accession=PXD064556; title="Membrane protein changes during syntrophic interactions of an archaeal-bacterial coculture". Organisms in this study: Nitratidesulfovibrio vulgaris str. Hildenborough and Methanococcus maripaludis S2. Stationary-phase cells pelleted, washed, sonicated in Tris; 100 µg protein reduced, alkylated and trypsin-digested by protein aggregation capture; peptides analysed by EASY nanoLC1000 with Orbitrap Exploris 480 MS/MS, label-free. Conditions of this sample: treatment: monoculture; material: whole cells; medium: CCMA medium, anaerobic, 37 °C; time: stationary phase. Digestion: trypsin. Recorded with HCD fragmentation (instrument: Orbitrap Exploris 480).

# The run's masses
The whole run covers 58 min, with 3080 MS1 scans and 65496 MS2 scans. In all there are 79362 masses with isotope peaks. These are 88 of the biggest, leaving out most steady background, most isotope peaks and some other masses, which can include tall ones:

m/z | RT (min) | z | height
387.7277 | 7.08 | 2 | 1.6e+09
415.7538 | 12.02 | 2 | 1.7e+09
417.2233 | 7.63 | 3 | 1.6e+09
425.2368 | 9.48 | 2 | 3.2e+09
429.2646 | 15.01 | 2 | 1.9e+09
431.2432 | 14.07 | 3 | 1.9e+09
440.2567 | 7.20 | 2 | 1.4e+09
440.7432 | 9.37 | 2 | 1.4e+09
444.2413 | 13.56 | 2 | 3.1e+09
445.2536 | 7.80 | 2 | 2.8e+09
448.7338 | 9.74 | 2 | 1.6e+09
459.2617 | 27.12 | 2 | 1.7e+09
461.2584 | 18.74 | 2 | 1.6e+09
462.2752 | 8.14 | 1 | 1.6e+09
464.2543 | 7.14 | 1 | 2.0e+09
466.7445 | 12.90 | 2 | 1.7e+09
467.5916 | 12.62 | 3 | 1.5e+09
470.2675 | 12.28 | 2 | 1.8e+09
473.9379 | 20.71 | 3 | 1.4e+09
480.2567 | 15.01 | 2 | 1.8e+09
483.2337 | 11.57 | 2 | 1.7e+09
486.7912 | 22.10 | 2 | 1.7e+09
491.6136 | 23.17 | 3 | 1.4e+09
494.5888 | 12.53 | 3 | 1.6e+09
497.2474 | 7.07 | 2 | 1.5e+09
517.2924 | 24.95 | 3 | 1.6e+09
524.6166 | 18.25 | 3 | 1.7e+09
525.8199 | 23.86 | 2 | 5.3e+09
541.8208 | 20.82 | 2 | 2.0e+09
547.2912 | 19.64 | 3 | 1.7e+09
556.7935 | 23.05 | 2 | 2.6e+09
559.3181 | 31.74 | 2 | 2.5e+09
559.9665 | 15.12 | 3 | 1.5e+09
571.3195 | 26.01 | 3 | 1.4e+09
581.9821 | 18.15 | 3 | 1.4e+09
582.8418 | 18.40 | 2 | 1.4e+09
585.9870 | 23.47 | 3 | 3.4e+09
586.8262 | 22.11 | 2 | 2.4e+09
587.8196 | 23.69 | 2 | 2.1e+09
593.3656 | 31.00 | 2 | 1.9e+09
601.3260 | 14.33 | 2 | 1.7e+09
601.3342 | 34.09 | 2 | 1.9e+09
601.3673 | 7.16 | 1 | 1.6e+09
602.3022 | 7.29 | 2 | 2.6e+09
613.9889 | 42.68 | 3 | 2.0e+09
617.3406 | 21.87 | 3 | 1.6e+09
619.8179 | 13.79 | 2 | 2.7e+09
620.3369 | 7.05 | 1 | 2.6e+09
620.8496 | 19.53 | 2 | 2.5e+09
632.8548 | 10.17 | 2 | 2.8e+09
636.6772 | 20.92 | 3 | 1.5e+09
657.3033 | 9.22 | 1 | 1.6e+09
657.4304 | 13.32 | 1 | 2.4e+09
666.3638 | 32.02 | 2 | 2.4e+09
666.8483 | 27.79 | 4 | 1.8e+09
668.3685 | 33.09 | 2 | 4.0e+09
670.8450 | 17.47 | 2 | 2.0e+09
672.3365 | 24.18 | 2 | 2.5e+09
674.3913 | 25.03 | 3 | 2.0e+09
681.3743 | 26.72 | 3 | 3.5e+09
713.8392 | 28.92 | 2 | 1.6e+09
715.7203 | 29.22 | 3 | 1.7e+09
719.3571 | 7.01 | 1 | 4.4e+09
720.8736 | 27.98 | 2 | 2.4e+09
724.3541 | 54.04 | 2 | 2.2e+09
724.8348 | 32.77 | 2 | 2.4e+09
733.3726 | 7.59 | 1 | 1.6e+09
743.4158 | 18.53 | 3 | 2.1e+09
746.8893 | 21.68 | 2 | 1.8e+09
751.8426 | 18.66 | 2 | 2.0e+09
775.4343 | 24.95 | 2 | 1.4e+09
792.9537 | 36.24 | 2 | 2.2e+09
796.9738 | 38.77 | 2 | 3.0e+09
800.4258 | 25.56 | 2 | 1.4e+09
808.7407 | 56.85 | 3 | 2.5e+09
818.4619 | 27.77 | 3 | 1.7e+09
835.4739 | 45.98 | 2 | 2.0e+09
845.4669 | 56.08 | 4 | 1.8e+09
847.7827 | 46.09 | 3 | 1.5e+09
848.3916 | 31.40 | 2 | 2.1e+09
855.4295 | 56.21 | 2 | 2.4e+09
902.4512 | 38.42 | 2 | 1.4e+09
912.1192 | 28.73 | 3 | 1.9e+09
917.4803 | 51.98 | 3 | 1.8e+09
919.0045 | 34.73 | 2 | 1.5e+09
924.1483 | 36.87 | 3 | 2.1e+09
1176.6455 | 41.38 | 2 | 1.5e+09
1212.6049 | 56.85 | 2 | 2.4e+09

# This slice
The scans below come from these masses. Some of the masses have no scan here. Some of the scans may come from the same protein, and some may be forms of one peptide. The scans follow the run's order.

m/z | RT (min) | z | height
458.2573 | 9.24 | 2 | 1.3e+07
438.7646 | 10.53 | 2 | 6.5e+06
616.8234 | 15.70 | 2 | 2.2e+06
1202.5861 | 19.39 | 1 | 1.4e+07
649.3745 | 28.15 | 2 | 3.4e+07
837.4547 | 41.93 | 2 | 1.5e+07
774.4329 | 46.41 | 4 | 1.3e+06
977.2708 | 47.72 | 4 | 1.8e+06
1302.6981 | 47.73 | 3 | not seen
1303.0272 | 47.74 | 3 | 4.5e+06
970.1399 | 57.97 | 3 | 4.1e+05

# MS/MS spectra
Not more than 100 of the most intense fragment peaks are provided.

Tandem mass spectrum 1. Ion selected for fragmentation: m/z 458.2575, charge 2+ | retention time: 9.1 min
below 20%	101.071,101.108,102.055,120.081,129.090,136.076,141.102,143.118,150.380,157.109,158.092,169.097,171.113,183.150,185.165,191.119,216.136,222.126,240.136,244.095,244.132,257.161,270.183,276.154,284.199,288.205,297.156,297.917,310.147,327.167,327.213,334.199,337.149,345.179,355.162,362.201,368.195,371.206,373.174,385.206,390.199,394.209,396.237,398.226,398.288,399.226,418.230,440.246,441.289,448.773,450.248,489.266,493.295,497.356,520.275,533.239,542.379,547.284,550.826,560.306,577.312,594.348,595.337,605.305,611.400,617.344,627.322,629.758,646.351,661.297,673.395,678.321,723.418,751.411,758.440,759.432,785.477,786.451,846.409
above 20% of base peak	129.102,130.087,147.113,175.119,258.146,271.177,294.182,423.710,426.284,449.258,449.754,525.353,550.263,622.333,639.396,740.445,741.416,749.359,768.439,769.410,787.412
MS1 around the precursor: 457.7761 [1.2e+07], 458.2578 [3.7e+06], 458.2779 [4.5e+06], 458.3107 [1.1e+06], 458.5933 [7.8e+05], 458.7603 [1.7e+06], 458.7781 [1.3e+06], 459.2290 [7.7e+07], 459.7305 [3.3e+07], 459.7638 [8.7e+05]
Candidate sequences: {"(pyro)-QKRPEFK": "fairly high, 90%"}
Source protein: Large ribosomal subunit protein eL32 (rpl32e, Q6LXD6)
Fragment assignments: Q immonium = 101.071, K immonium = 101.108, E immonium = 102.055, F immonium = 120.081, y(1)-H2O = 129.102, y(1)-NH3 = 130.087, y(1) = 147.113, b(2)-H2O = 222.126, b(2) = 240.136, y(2) = 294.182, b(6)++ = 385.206, b(3) = 396.237, p-H2O++ = 449.258, b(4) = 493.295, y(4) = 520.275, b(5)-NH3 = 605.305, b(5) = 622.333, b(6) = 769.410
Probable co-eluting peptide: RGLVVNEK (2+), giving b(3) = 327.213, y(3) = 390.199, b(4) = 426.284, y(4) = 489.266, b(5) = 525.353, b(6) = 639.396, y(7) = 758.440, b(7) = 768.439

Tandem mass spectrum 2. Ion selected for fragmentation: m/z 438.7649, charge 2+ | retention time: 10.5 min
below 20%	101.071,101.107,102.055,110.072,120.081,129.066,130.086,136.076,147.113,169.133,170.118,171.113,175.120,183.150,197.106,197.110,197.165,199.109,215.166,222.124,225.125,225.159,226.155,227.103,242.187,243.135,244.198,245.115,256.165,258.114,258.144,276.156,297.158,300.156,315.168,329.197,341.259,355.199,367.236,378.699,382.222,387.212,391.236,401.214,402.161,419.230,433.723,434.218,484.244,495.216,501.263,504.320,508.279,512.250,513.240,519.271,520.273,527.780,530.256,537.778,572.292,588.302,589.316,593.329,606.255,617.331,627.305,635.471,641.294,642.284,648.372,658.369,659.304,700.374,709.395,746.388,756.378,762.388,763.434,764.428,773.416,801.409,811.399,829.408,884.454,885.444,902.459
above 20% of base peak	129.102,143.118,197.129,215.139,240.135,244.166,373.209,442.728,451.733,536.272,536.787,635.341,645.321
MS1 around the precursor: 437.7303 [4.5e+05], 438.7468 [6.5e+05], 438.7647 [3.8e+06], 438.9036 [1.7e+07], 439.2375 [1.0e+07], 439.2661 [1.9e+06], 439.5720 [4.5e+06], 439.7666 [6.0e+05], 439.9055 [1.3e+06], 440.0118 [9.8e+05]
Candidate sequences: {"LKVYPEK": "high, 99%"}
Source protein: Tungsten containing formylmethanofuran dehydrogenase, subunit G (fwdG, Q6LXV0)
Fragment assignments: K immonium = 101.107, E immonium = 102.055, y(1)-H2O = 129.102, y(1)-NH3 = 130.086, Y immonium = 136.076, y(1) = 147.113, b(2)-NH3 = 225.159, b(2) = 242.187, y(2)-H2O = 258.144, y(2) = 276.156, b(3) = 341.259, y(3)-H2O = 355.199, y(3) = 373.209, y(6)++ = 382.222, b(4) = 504.320, y(4) = 536.272, y(5)-H2O = 617.331, y(5) = 635.341, y(6) = 763.434
Probable co-eluting peptide: EIGIEKGSQEPK (3+), giving b(2) = 243.135, y(2) = 244.166, b(3) = 300.156, y(5) = 588.302, y(6) = 645.321, y(7) = 773.416, y(8) = 902.459

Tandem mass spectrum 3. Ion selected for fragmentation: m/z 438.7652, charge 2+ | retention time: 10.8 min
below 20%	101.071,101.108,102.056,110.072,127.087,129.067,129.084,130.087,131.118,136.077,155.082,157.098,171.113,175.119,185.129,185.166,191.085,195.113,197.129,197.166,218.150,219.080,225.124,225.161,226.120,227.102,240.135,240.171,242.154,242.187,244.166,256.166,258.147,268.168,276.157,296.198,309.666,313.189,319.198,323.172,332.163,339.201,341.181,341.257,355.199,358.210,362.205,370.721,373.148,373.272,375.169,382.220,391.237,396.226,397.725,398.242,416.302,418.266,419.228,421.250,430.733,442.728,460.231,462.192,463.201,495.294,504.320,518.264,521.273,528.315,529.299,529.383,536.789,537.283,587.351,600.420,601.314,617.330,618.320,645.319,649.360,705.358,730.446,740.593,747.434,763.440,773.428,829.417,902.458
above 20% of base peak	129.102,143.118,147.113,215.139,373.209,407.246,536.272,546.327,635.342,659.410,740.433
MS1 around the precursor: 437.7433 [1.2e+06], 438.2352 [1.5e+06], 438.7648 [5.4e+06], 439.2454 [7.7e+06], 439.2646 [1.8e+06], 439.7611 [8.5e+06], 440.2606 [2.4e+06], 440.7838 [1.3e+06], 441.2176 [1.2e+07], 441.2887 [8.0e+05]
Same precursor as scan 2 and at about the same time. Shared peaks include that scan's b(4), y(1), y(2), y(3), y(4), y(5), y(6) and y(6)++.
Candidate sequences: {"LKVYPEK": "high, 99%"}
Source protein: Tungsten containing formylmethanofuran dehydrogenase, subunit G (fwdG, Q6LXV0)
Fragment assignments: K immonium = 101.108, E immonium = 102.056, y(1)-H2O = 129.102, y(1)-NH3 = 130.087, Y immonium = 136.077, y(1) = 147.113, b(2)-NH3 = 225.161, b(2) = 242.187, y(2)-H2O = 258.147, y(2) = 276.157, y(5)-NH3++ = 309.666, b(3) = 341.257, y(3)-H2O = 355.199, y(3) = 373.209, y(6)++ = 382.220, internal KVY = 391.237, b(4) = 504.320, y(4)-H2O = 518.264, y(4) = 536.272, y(5)-H2O = 617.330, y(5)-NH3 = 618.320, y(5) = 635.342, y(6) = 763.440

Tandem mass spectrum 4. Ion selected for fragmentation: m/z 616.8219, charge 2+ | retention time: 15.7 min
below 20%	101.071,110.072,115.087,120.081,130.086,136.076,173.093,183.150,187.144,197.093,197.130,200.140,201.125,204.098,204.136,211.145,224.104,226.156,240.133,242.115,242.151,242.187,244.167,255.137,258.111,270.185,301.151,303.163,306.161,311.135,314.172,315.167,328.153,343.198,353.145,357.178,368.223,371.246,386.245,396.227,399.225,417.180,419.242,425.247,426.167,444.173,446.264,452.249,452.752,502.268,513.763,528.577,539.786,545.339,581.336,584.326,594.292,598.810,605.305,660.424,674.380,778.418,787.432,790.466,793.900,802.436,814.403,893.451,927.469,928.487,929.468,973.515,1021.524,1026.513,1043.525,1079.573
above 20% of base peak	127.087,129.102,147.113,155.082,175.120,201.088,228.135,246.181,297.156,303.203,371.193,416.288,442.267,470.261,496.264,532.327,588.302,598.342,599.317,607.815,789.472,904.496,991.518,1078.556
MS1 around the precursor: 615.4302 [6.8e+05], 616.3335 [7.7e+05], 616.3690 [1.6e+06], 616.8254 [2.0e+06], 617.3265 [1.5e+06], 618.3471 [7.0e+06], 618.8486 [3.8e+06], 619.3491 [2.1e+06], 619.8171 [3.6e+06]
Candidate sequences: {"GPSSDEKLIMR": "high, 99%"}
Source protein: Tungsten containing formylmethanofuran dehydrogenase, subunit G (fwdG, Q6LXV0)
Fragment assignments: a(2) = 127.087, b(2) = 155.082, y(1) = 175.120, b(3)-H2O = 224.104, b(3) = 242.115, y(2) = 306.161, b(4)-H2O = 311.135, y(3) = 419.242, b(5)-H2O = 426.167, b(5) = 444.173, y(7)++ = 452.752, y(8)++ = 496.264, y(4) = 532.327, y(9)++ = 539.786, y(10)++ = 588.302, p-H2O++ = 607.815, y(5) = 660.424, y(6) = 789.472, b(8) = 814.403, y(7) = 904.496, b(9) = 927.469, y(8)-H2O = 973.515, y(8) = 991.518, y(9) = 1078.556

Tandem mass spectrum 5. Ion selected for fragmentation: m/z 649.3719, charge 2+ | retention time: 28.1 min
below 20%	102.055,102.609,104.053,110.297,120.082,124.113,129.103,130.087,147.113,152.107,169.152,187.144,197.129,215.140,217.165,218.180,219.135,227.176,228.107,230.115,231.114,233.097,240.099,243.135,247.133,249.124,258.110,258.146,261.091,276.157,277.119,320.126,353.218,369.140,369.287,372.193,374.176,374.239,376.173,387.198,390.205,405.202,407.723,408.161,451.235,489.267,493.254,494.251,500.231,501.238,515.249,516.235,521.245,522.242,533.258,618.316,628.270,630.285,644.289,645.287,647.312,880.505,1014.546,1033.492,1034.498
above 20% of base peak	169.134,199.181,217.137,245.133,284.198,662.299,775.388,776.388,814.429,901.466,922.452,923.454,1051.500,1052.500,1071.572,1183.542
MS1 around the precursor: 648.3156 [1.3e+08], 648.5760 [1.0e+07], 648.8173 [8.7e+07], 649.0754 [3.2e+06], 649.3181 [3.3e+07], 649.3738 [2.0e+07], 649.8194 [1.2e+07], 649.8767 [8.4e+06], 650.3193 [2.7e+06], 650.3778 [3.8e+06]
Candidate sequences: {"IIGISPVEDNLK": "high, 99%"}
Source protein: Glutamine--fructose-6-phosphate aminotransferase [isomerizing] (glmS, Q6LWM9)
Fragment assignments: E immonium = 102.055, y(1)-H2O = 129.103, y(1)-NH3 = 130.087, y(1) = 147.113, a(2) = 199.181, b(2) = 227.176, internal GIS = 258.146, b(3) = 284.198, y(3) = 374.239, y(7)++ = 407.723, y(8)++ = 451.235, y(4) = 489.267, y(5) = 618.316, y(7) = 814.429, y(8) = 901.466, y(9) = 1014.546, y(10) = 1071.572
Probable co-eluting peptide: LMEFIEQEEK (2+), giving b(2) = 245.133, y(2) = 276.157, b(3) = 374.176, y(3) = 405.202, b(4) = 521.245, y(4) = 533.258, y(5) = 662.299, y(6) = 775.388, y(7) = 922.452, y(8) = 1051.500

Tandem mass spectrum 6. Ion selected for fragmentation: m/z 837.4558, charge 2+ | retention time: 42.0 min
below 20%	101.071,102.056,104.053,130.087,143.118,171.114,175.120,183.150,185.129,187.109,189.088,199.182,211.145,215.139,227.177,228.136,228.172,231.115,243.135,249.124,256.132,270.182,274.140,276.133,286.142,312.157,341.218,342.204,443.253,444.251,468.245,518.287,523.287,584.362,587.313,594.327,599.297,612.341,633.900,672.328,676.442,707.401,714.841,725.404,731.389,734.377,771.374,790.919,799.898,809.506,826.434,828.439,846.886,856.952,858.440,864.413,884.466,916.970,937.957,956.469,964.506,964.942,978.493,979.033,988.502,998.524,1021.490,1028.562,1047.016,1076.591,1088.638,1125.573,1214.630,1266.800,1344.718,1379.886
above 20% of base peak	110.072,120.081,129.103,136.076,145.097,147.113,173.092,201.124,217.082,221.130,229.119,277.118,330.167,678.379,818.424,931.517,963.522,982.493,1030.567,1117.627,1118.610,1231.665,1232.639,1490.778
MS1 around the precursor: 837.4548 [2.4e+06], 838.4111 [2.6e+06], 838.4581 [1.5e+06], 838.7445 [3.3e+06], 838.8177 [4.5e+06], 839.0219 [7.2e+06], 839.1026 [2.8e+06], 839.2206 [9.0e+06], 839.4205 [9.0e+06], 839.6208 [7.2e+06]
Candidate sequences: {"SELLNSVLSNVEEIK": "high, 99%"}
Source protein: Glutamine--fructose-6-phosphate aminotransferase [isomerizing] (glmS, Q6LWM9)
Fragment assignments: E immonium = 102.056, y(1)-H2O = 129.103, y(1)-NH3 = 130.087, y(1) = 147.113, a(2) = 189.088, b(2) = 217.082, b(3)-H2O = 312.157, b(3) = 330.167, internal LLN = 341.218, b(4) = 443.253, y(4) = 518.287, y(6) = 731.389, y(7) = 818.424, p-H2O++ = 828.439, y(8) = 931.517, y(9) = 1030.567, y(10) = 1117.627, y(11)-NH3 = 1214.630, y(11) = 1231.665, y(12) = 1344.718

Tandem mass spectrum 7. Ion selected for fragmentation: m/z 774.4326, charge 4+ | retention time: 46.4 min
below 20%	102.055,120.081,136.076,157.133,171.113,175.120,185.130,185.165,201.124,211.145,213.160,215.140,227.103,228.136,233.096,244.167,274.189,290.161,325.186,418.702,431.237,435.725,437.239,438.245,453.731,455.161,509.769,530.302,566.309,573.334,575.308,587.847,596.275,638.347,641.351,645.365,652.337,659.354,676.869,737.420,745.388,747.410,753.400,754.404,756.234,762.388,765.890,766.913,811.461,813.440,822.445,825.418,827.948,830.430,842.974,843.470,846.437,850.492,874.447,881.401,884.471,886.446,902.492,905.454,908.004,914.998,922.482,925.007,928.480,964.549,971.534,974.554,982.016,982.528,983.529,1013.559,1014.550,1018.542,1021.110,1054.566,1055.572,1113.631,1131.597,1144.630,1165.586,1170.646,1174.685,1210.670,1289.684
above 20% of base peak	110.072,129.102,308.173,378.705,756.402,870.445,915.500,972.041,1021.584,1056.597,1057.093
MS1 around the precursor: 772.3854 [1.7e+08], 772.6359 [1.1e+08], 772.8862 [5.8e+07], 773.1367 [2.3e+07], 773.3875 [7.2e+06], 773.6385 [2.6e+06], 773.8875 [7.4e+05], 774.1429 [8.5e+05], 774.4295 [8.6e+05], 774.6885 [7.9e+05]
Candidate sequences: {"GLHPSGLQDILVNNVKELVALNPEIQGAR": "medium, 65%", "GLHPSGLQDILVNNVKELVAINPEIQGAR": "very low, 25%"}
Source protein: a variant or close relative of Large ribosomal subunit protein eL32 (rpl32e, Q6LXD6)
Fragment assignments (best match): E immonium = 102.055, H immonium = 110.072, b(2) = 171.113, y(1) = 175.120, b(3)-H2O = 290.161, b(3) = 308.173, y(4) = 431.237, b(10)++ = 509.769, b(11)++ = 566.309, y(7)-NH3 = 753.400, b(16)++ = 843.470, y(8) = 884.471, b(9) = 905.454, b(17)++ = 908.004, b(18)++ = 964.549, b(10) = 1018.542, b(11) = 1131.597, y(21)-NH3++ = 1144.630

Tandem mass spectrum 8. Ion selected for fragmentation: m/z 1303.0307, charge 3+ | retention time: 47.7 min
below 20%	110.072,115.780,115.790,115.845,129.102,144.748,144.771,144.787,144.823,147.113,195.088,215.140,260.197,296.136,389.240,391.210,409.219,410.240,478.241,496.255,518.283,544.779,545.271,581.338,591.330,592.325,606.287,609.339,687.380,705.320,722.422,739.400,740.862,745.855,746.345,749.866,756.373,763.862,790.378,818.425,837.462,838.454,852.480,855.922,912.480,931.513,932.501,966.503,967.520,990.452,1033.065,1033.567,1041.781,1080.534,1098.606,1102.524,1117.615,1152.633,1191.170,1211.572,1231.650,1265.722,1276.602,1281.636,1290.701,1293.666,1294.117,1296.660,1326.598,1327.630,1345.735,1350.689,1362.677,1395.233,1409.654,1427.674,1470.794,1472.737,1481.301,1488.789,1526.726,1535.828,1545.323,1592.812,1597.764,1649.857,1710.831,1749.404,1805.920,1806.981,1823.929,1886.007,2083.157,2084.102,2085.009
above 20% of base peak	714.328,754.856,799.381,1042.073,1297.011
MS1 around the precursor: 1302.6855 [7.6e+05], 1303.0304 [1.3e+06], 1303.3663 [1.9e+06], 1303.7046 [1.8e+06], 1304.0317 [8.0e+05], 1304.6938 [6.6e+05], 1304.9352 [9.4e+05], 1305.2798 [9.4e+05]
Candidate sequences: {"HGTISLIDENMDTVALIPPSKSELLNSVLSNVEEIK selected as M+1": "high, 99%"}
Source protein: Glutamine--fructose-6-phosphate aminotransferase [isomerizing] (glmS, Q6LWM9)
Fragment assignments: H immonium = 110.072, y(1)-H2O = 129.102, y(1) = 147.113, b(2) = 195.088, internal TI = 215.140, y(2) = 260.197, b(3) = 296.136, y(3) = 389.240, b(4)-H2O = 391.210, b(4) = 409.219, internal PPSK = 410.240, b(5)-H2O = 478.241, b(5) = 496.255, y(4) = 518.283, a(6) = 581.338, b(6)-H2O = 591.330, b(11)++ = 606.287, b(6) = 609.339, b(13)-H2O++ = 705.320, b(13)++ = 714.328, b(7) = 722.422, b(14)-H2O++ = 754.856, b(14)++ = 763.862, b(15)-H2O++ = 790.378, b(15)++ = 799.381, y(7) = 818.425, b(8) = 837.462, b(16)++ = 855.922, b(17)++ = 912.480, y(8) = 931.513, b(9) = 966.503, y(19)-H2O++ = 1033.065, y(19)-NH3++ = 1033.567, y(19)++ = 1042.073, b(10) = 1080.534, y(20)++ = 1098.606, y(10) = 1117.615, b(11) = 1211.572, y(11) = 1231.650, b(24)++ = 1281.636, p-H2O+++ = 1296.660, p-NH3+++ = 1297.011, b(12) = 1326.598, b(26)++ = 1395.233, b(13)-H2O = 1409.654, b(13) = 1427.674, y(27)++ = 1470.794, b(14) = 1526.726, b(29)-H2O++ = 1535.828, y(29)++ = 1592.812, b(15) = 1597.764, b(16) = 1710.831, y(32)++ = 1749.404, b(17)-H2O = 1805.920, b(17) = 1823.929, y(19) = 2083.157

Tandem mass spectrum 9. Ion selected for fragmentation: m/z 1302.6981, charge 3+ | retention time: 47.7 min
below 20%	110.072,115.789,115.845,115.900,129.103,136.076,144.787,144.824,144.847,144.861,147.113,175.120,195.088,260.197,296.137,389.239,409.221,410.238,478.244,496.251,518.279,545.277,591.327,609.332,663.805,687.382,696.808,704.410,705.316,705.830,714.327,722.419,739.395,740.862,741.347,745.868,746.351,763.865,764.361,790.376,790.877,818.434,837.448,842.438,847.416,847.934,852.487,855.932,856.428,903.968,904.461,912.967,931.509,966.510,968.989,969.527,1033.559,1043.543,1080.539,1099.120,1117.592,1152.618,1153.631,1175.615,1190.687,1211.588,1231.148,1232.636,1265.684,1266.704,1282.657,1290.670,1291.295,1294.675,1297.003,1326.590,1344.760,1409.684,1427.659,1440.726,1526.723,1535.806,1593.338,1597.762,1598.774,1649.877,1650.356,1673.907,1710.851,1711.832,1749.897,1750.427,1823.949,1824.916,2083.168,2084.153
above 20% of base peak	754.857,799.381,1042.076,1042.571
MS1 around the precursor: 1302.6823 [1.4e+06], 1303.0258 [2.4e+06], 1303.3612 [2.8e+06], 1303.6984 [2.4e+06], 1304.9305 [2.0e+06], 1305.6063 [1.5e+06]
Compared with scan 6, this peptide measures about 2232.18 Da heavier. Shared peaks include that scan's y(1), y(4), y(7) and y(8).
Candidate sequences: {"HGTISLIDENMDTVALIPPSKSELLNSVLSNVEEIK": "high, 99%"}
Source protein: Glutamine--fructose-6-phosphate aminotransferase [isomerizing] (glmS, Q6LWM9)
Fragment assignments: H immonium = 110.072, y(1)-H2O = 129.103, y(1) = 147.113, b(2) = 195.088, y(2) = 260.197, b(3) = 296.137, y(3) = 389.239, b(4) = 409.221, internal PPSK = 410.238, b(5)-H2O = 478.244, b(5) = 496.251, y(4) = 518.279, b(6)-H2O = 591.327, b(6) = 609.332, b(12)++ = 663.805, b(7)-H2O = 704.410, b(13)-H2O++ = 705.316, b(13)++ = 714.327, b(7) = 722.419, b(14)-H2O++ = 754.857, b(14)++ = 763.865, b(14)++ isotope = 764.361, b(15)-H2O++ = 790.376, b(15)-NH3++ = 790.877, b(15)++ = 799.381, y(7) = 818.434, b(8) = 837.448, b(16)-NH3++ = 847.416, b(16)++ = 855.932, b(16)++ isotope = 856.428, b(17)-NH3++ = 903.968, y(8) = 931.509, y(19)-NH3++ = 1033.559, y(19)++ = 1042.076, y(19)++ isotope = 1042.571, b(10) = 1080.539, y(10) = 1117.592, y(22)++ = 1190.687, b(11) = 1211.588, p-NH3+++ = 1297.003, b(12) = 1326.590, y(12) = 1344.760, b(13) = 1427.659, b(14) = 1526.723, b(29)-H2O++ = 1535.806, b(15) = 1597.762, b(15) isotope = 1598.774, y(15) = 1673.907, b(16) = 1710.851, b(33)-H2O++ = 1750.427, b(17) = 1823.949, y(19) = 2083.168

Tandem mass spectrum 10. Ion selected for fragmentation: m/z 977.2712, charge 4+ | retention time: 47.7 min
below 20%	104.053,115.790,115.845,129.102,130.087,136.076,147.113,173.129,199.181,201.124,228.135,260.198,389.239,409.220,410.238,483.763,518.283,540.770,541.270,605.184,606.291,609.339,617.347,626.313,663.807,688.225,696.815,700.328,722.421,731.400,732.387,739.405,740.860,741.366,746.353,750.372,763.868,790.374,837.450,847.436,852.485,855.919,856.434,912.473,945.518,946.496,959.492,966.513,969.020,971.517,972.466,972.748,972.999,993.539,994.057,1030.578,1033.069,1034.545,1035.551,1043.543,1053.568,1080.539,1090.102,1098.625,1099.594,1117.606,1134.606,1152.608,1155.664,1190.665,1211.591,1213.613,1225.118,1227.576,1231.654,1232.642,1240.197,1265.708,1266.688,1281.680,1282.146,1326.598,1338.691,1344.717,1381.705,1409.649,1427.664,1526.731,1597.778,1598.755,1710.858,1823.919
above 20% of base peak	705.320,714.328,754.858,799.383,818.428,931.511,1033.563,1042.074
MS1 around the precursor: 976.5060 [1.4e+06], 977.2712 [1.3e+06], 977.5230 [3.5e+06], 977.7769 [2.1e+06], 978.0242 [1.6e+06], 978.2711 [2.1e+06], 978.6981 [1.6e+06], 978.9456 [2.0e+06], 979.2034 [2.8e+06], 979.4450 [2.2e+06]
The same neutral mass as scan 9, at another charge and at about the same time. The peaks in common include scan 9's y(2), y(3), y(4), y(7), y(8), y(10), y(19)++ and y(22)++.
Candidate sequences: {"HGTISLIDENMDTVALIPPSKSELLNSVLSNVEEIK": "high, 99%"}
Source protein: Glutamine--fructose-6-phosphate aminotransferase [isomerizing] (glmS, Q6LWM9)
Fragment assignments: M immonium = 104.053, y(1)-H2O = 129.102, y(1)-NH3 = 130.087, y(1) = 147.113, internal IS-CO = 173.129, internal IS = 201.124, internal LN = 228.135, y(2) = 260.198, y(3) = 389.239, b(4) = 409.220, internal PPSK = 410.238, y(4) = 518.283, b(10)++ = 540.770, b(11)++ = 606.291, b(6) = 609.339, y(5) = 617.347, internal PPSKSE = 626.313, b(12)++ = 663.807, b(13)-H2O++ = 705.320, b(13)++ = 714.328, b(7) = 722.421, y(6) = 731.400, b(14)-H2O++ = 754.858, b(14)++ = 763.868, b(15)-H2O++ = 790.374, b(15)++ = 799.383, y(7) = 818.428, b(8) = 837.450, b(16)++ = 855.919, b(17)++ = 912.473, y(8) = 931.511, b(27)+++ = 959.492, p-H2O++++ = 972.748, p-NH3++++ = 972.999, y(18)++ = 993.539, y(9) = 1030.578, y(19)-H2O++ = 1033.069, y(19)-NH3++ = 1033.563, y(19)++ = 1042.074, b(10) = 1080.539, y(20)-NH3++ = 1090.102, y(20)++ = 1098.625, y(10)-H2O = 1099.594, y(10) = 1117.606, y(22)++ = 1190.665, b(11) = 1211.591, b(23)++ = 1225.118, y(11) = 1231.654, y(23)++ = 1240.197, b(24)++ = 1281.680, b(12) = 1326.598, y(12) = 1344.717, b(13)-H2O = 1409.649, b(13) = 1427.664, b(14) = 1526.731, b(15) = 1597.778, b(16) = 1710.858, b(17) = 1823.919

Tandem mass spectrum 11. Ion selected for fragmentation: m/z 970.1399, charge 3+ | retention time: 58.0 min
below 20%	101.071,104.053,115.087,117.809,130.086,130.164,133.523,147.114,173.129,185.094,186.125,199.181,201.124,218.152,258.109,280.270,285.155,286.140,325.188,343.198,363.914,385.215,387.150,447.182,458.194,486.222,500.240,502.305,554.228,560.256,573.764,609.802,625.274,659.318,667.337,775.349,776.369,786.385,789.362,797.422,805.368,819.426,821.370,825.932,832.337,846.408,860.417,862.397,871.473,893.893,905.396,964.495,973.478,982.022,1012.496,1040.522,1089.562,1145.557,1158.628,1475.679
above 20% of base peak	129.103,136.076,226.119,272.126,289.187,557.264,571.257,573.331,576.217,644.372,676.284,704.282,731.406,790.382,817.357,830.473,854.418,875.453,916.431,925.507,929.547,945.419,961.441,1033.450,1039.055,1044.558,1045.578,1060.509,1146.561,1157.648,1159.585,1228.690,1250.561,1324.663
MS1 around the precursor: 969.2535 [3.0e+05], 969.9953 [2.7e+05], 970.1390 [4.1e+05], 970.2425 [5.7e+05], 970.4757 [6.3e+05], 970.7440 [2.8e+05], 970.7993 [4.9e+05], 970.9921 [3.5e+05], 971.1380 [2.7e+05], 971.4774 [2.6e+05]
Candidate sequences: none found

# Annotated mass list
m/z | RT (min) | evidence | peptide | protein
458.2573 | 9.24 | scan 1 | (pyro)-QKRPEFK | rpl32e
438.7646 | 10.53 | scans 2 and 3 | LKVYPEK | fwdG
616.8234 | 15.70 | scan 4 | GPSSDEKLIMR | fwdG
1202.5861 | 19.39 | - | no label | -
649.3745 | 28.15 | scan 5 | IIGISPVEDNLK | glmS
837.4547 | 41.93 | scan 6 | SELLNSVLSNVEEIK | glmS
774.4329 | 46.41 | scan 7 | GLHPSGLQDILVNNVKELVALNPEIQGAR (I or L uncertain) | a variant or close relative of rpl32e
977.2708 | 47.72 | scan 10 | HGTISLIDENMDTVALIPPSKSELLNSVLSNVEEIK | glmS
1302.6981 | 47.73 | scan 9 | HGTISLIDENMDTVALIPPSKSELLNSVLSNVEEIK | glmS
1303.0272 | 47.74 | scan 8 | HGTISLIDENMDTVALIPPSKSELLNSVLSNVEEIK selected as M+1 | glmS
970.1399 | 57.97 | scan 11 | no label | -

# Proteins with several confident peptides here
- Scans 1 and 7: 2 peptides of Large ribosomal subunit protein eL32 (rpl32e, Q6LXD6) or of its close relatives.
- Scans 2, 3 and 4: 2 peptides of Tungsten containing formylmethanofuran dehydrogenase, subunit G (fwdG, Q6LXV0). These scans cover residues 4-10 and 35-45 of its 80 residues.
- Scans 5, 6, 8, 9 and 10: 3 peptides of Glutamine--fructose-6-phosphate aminotransferase [isomerizing] (glmS, Q6LWM9). These scans cover residues 498-533 and 539-550 of its 599 residues.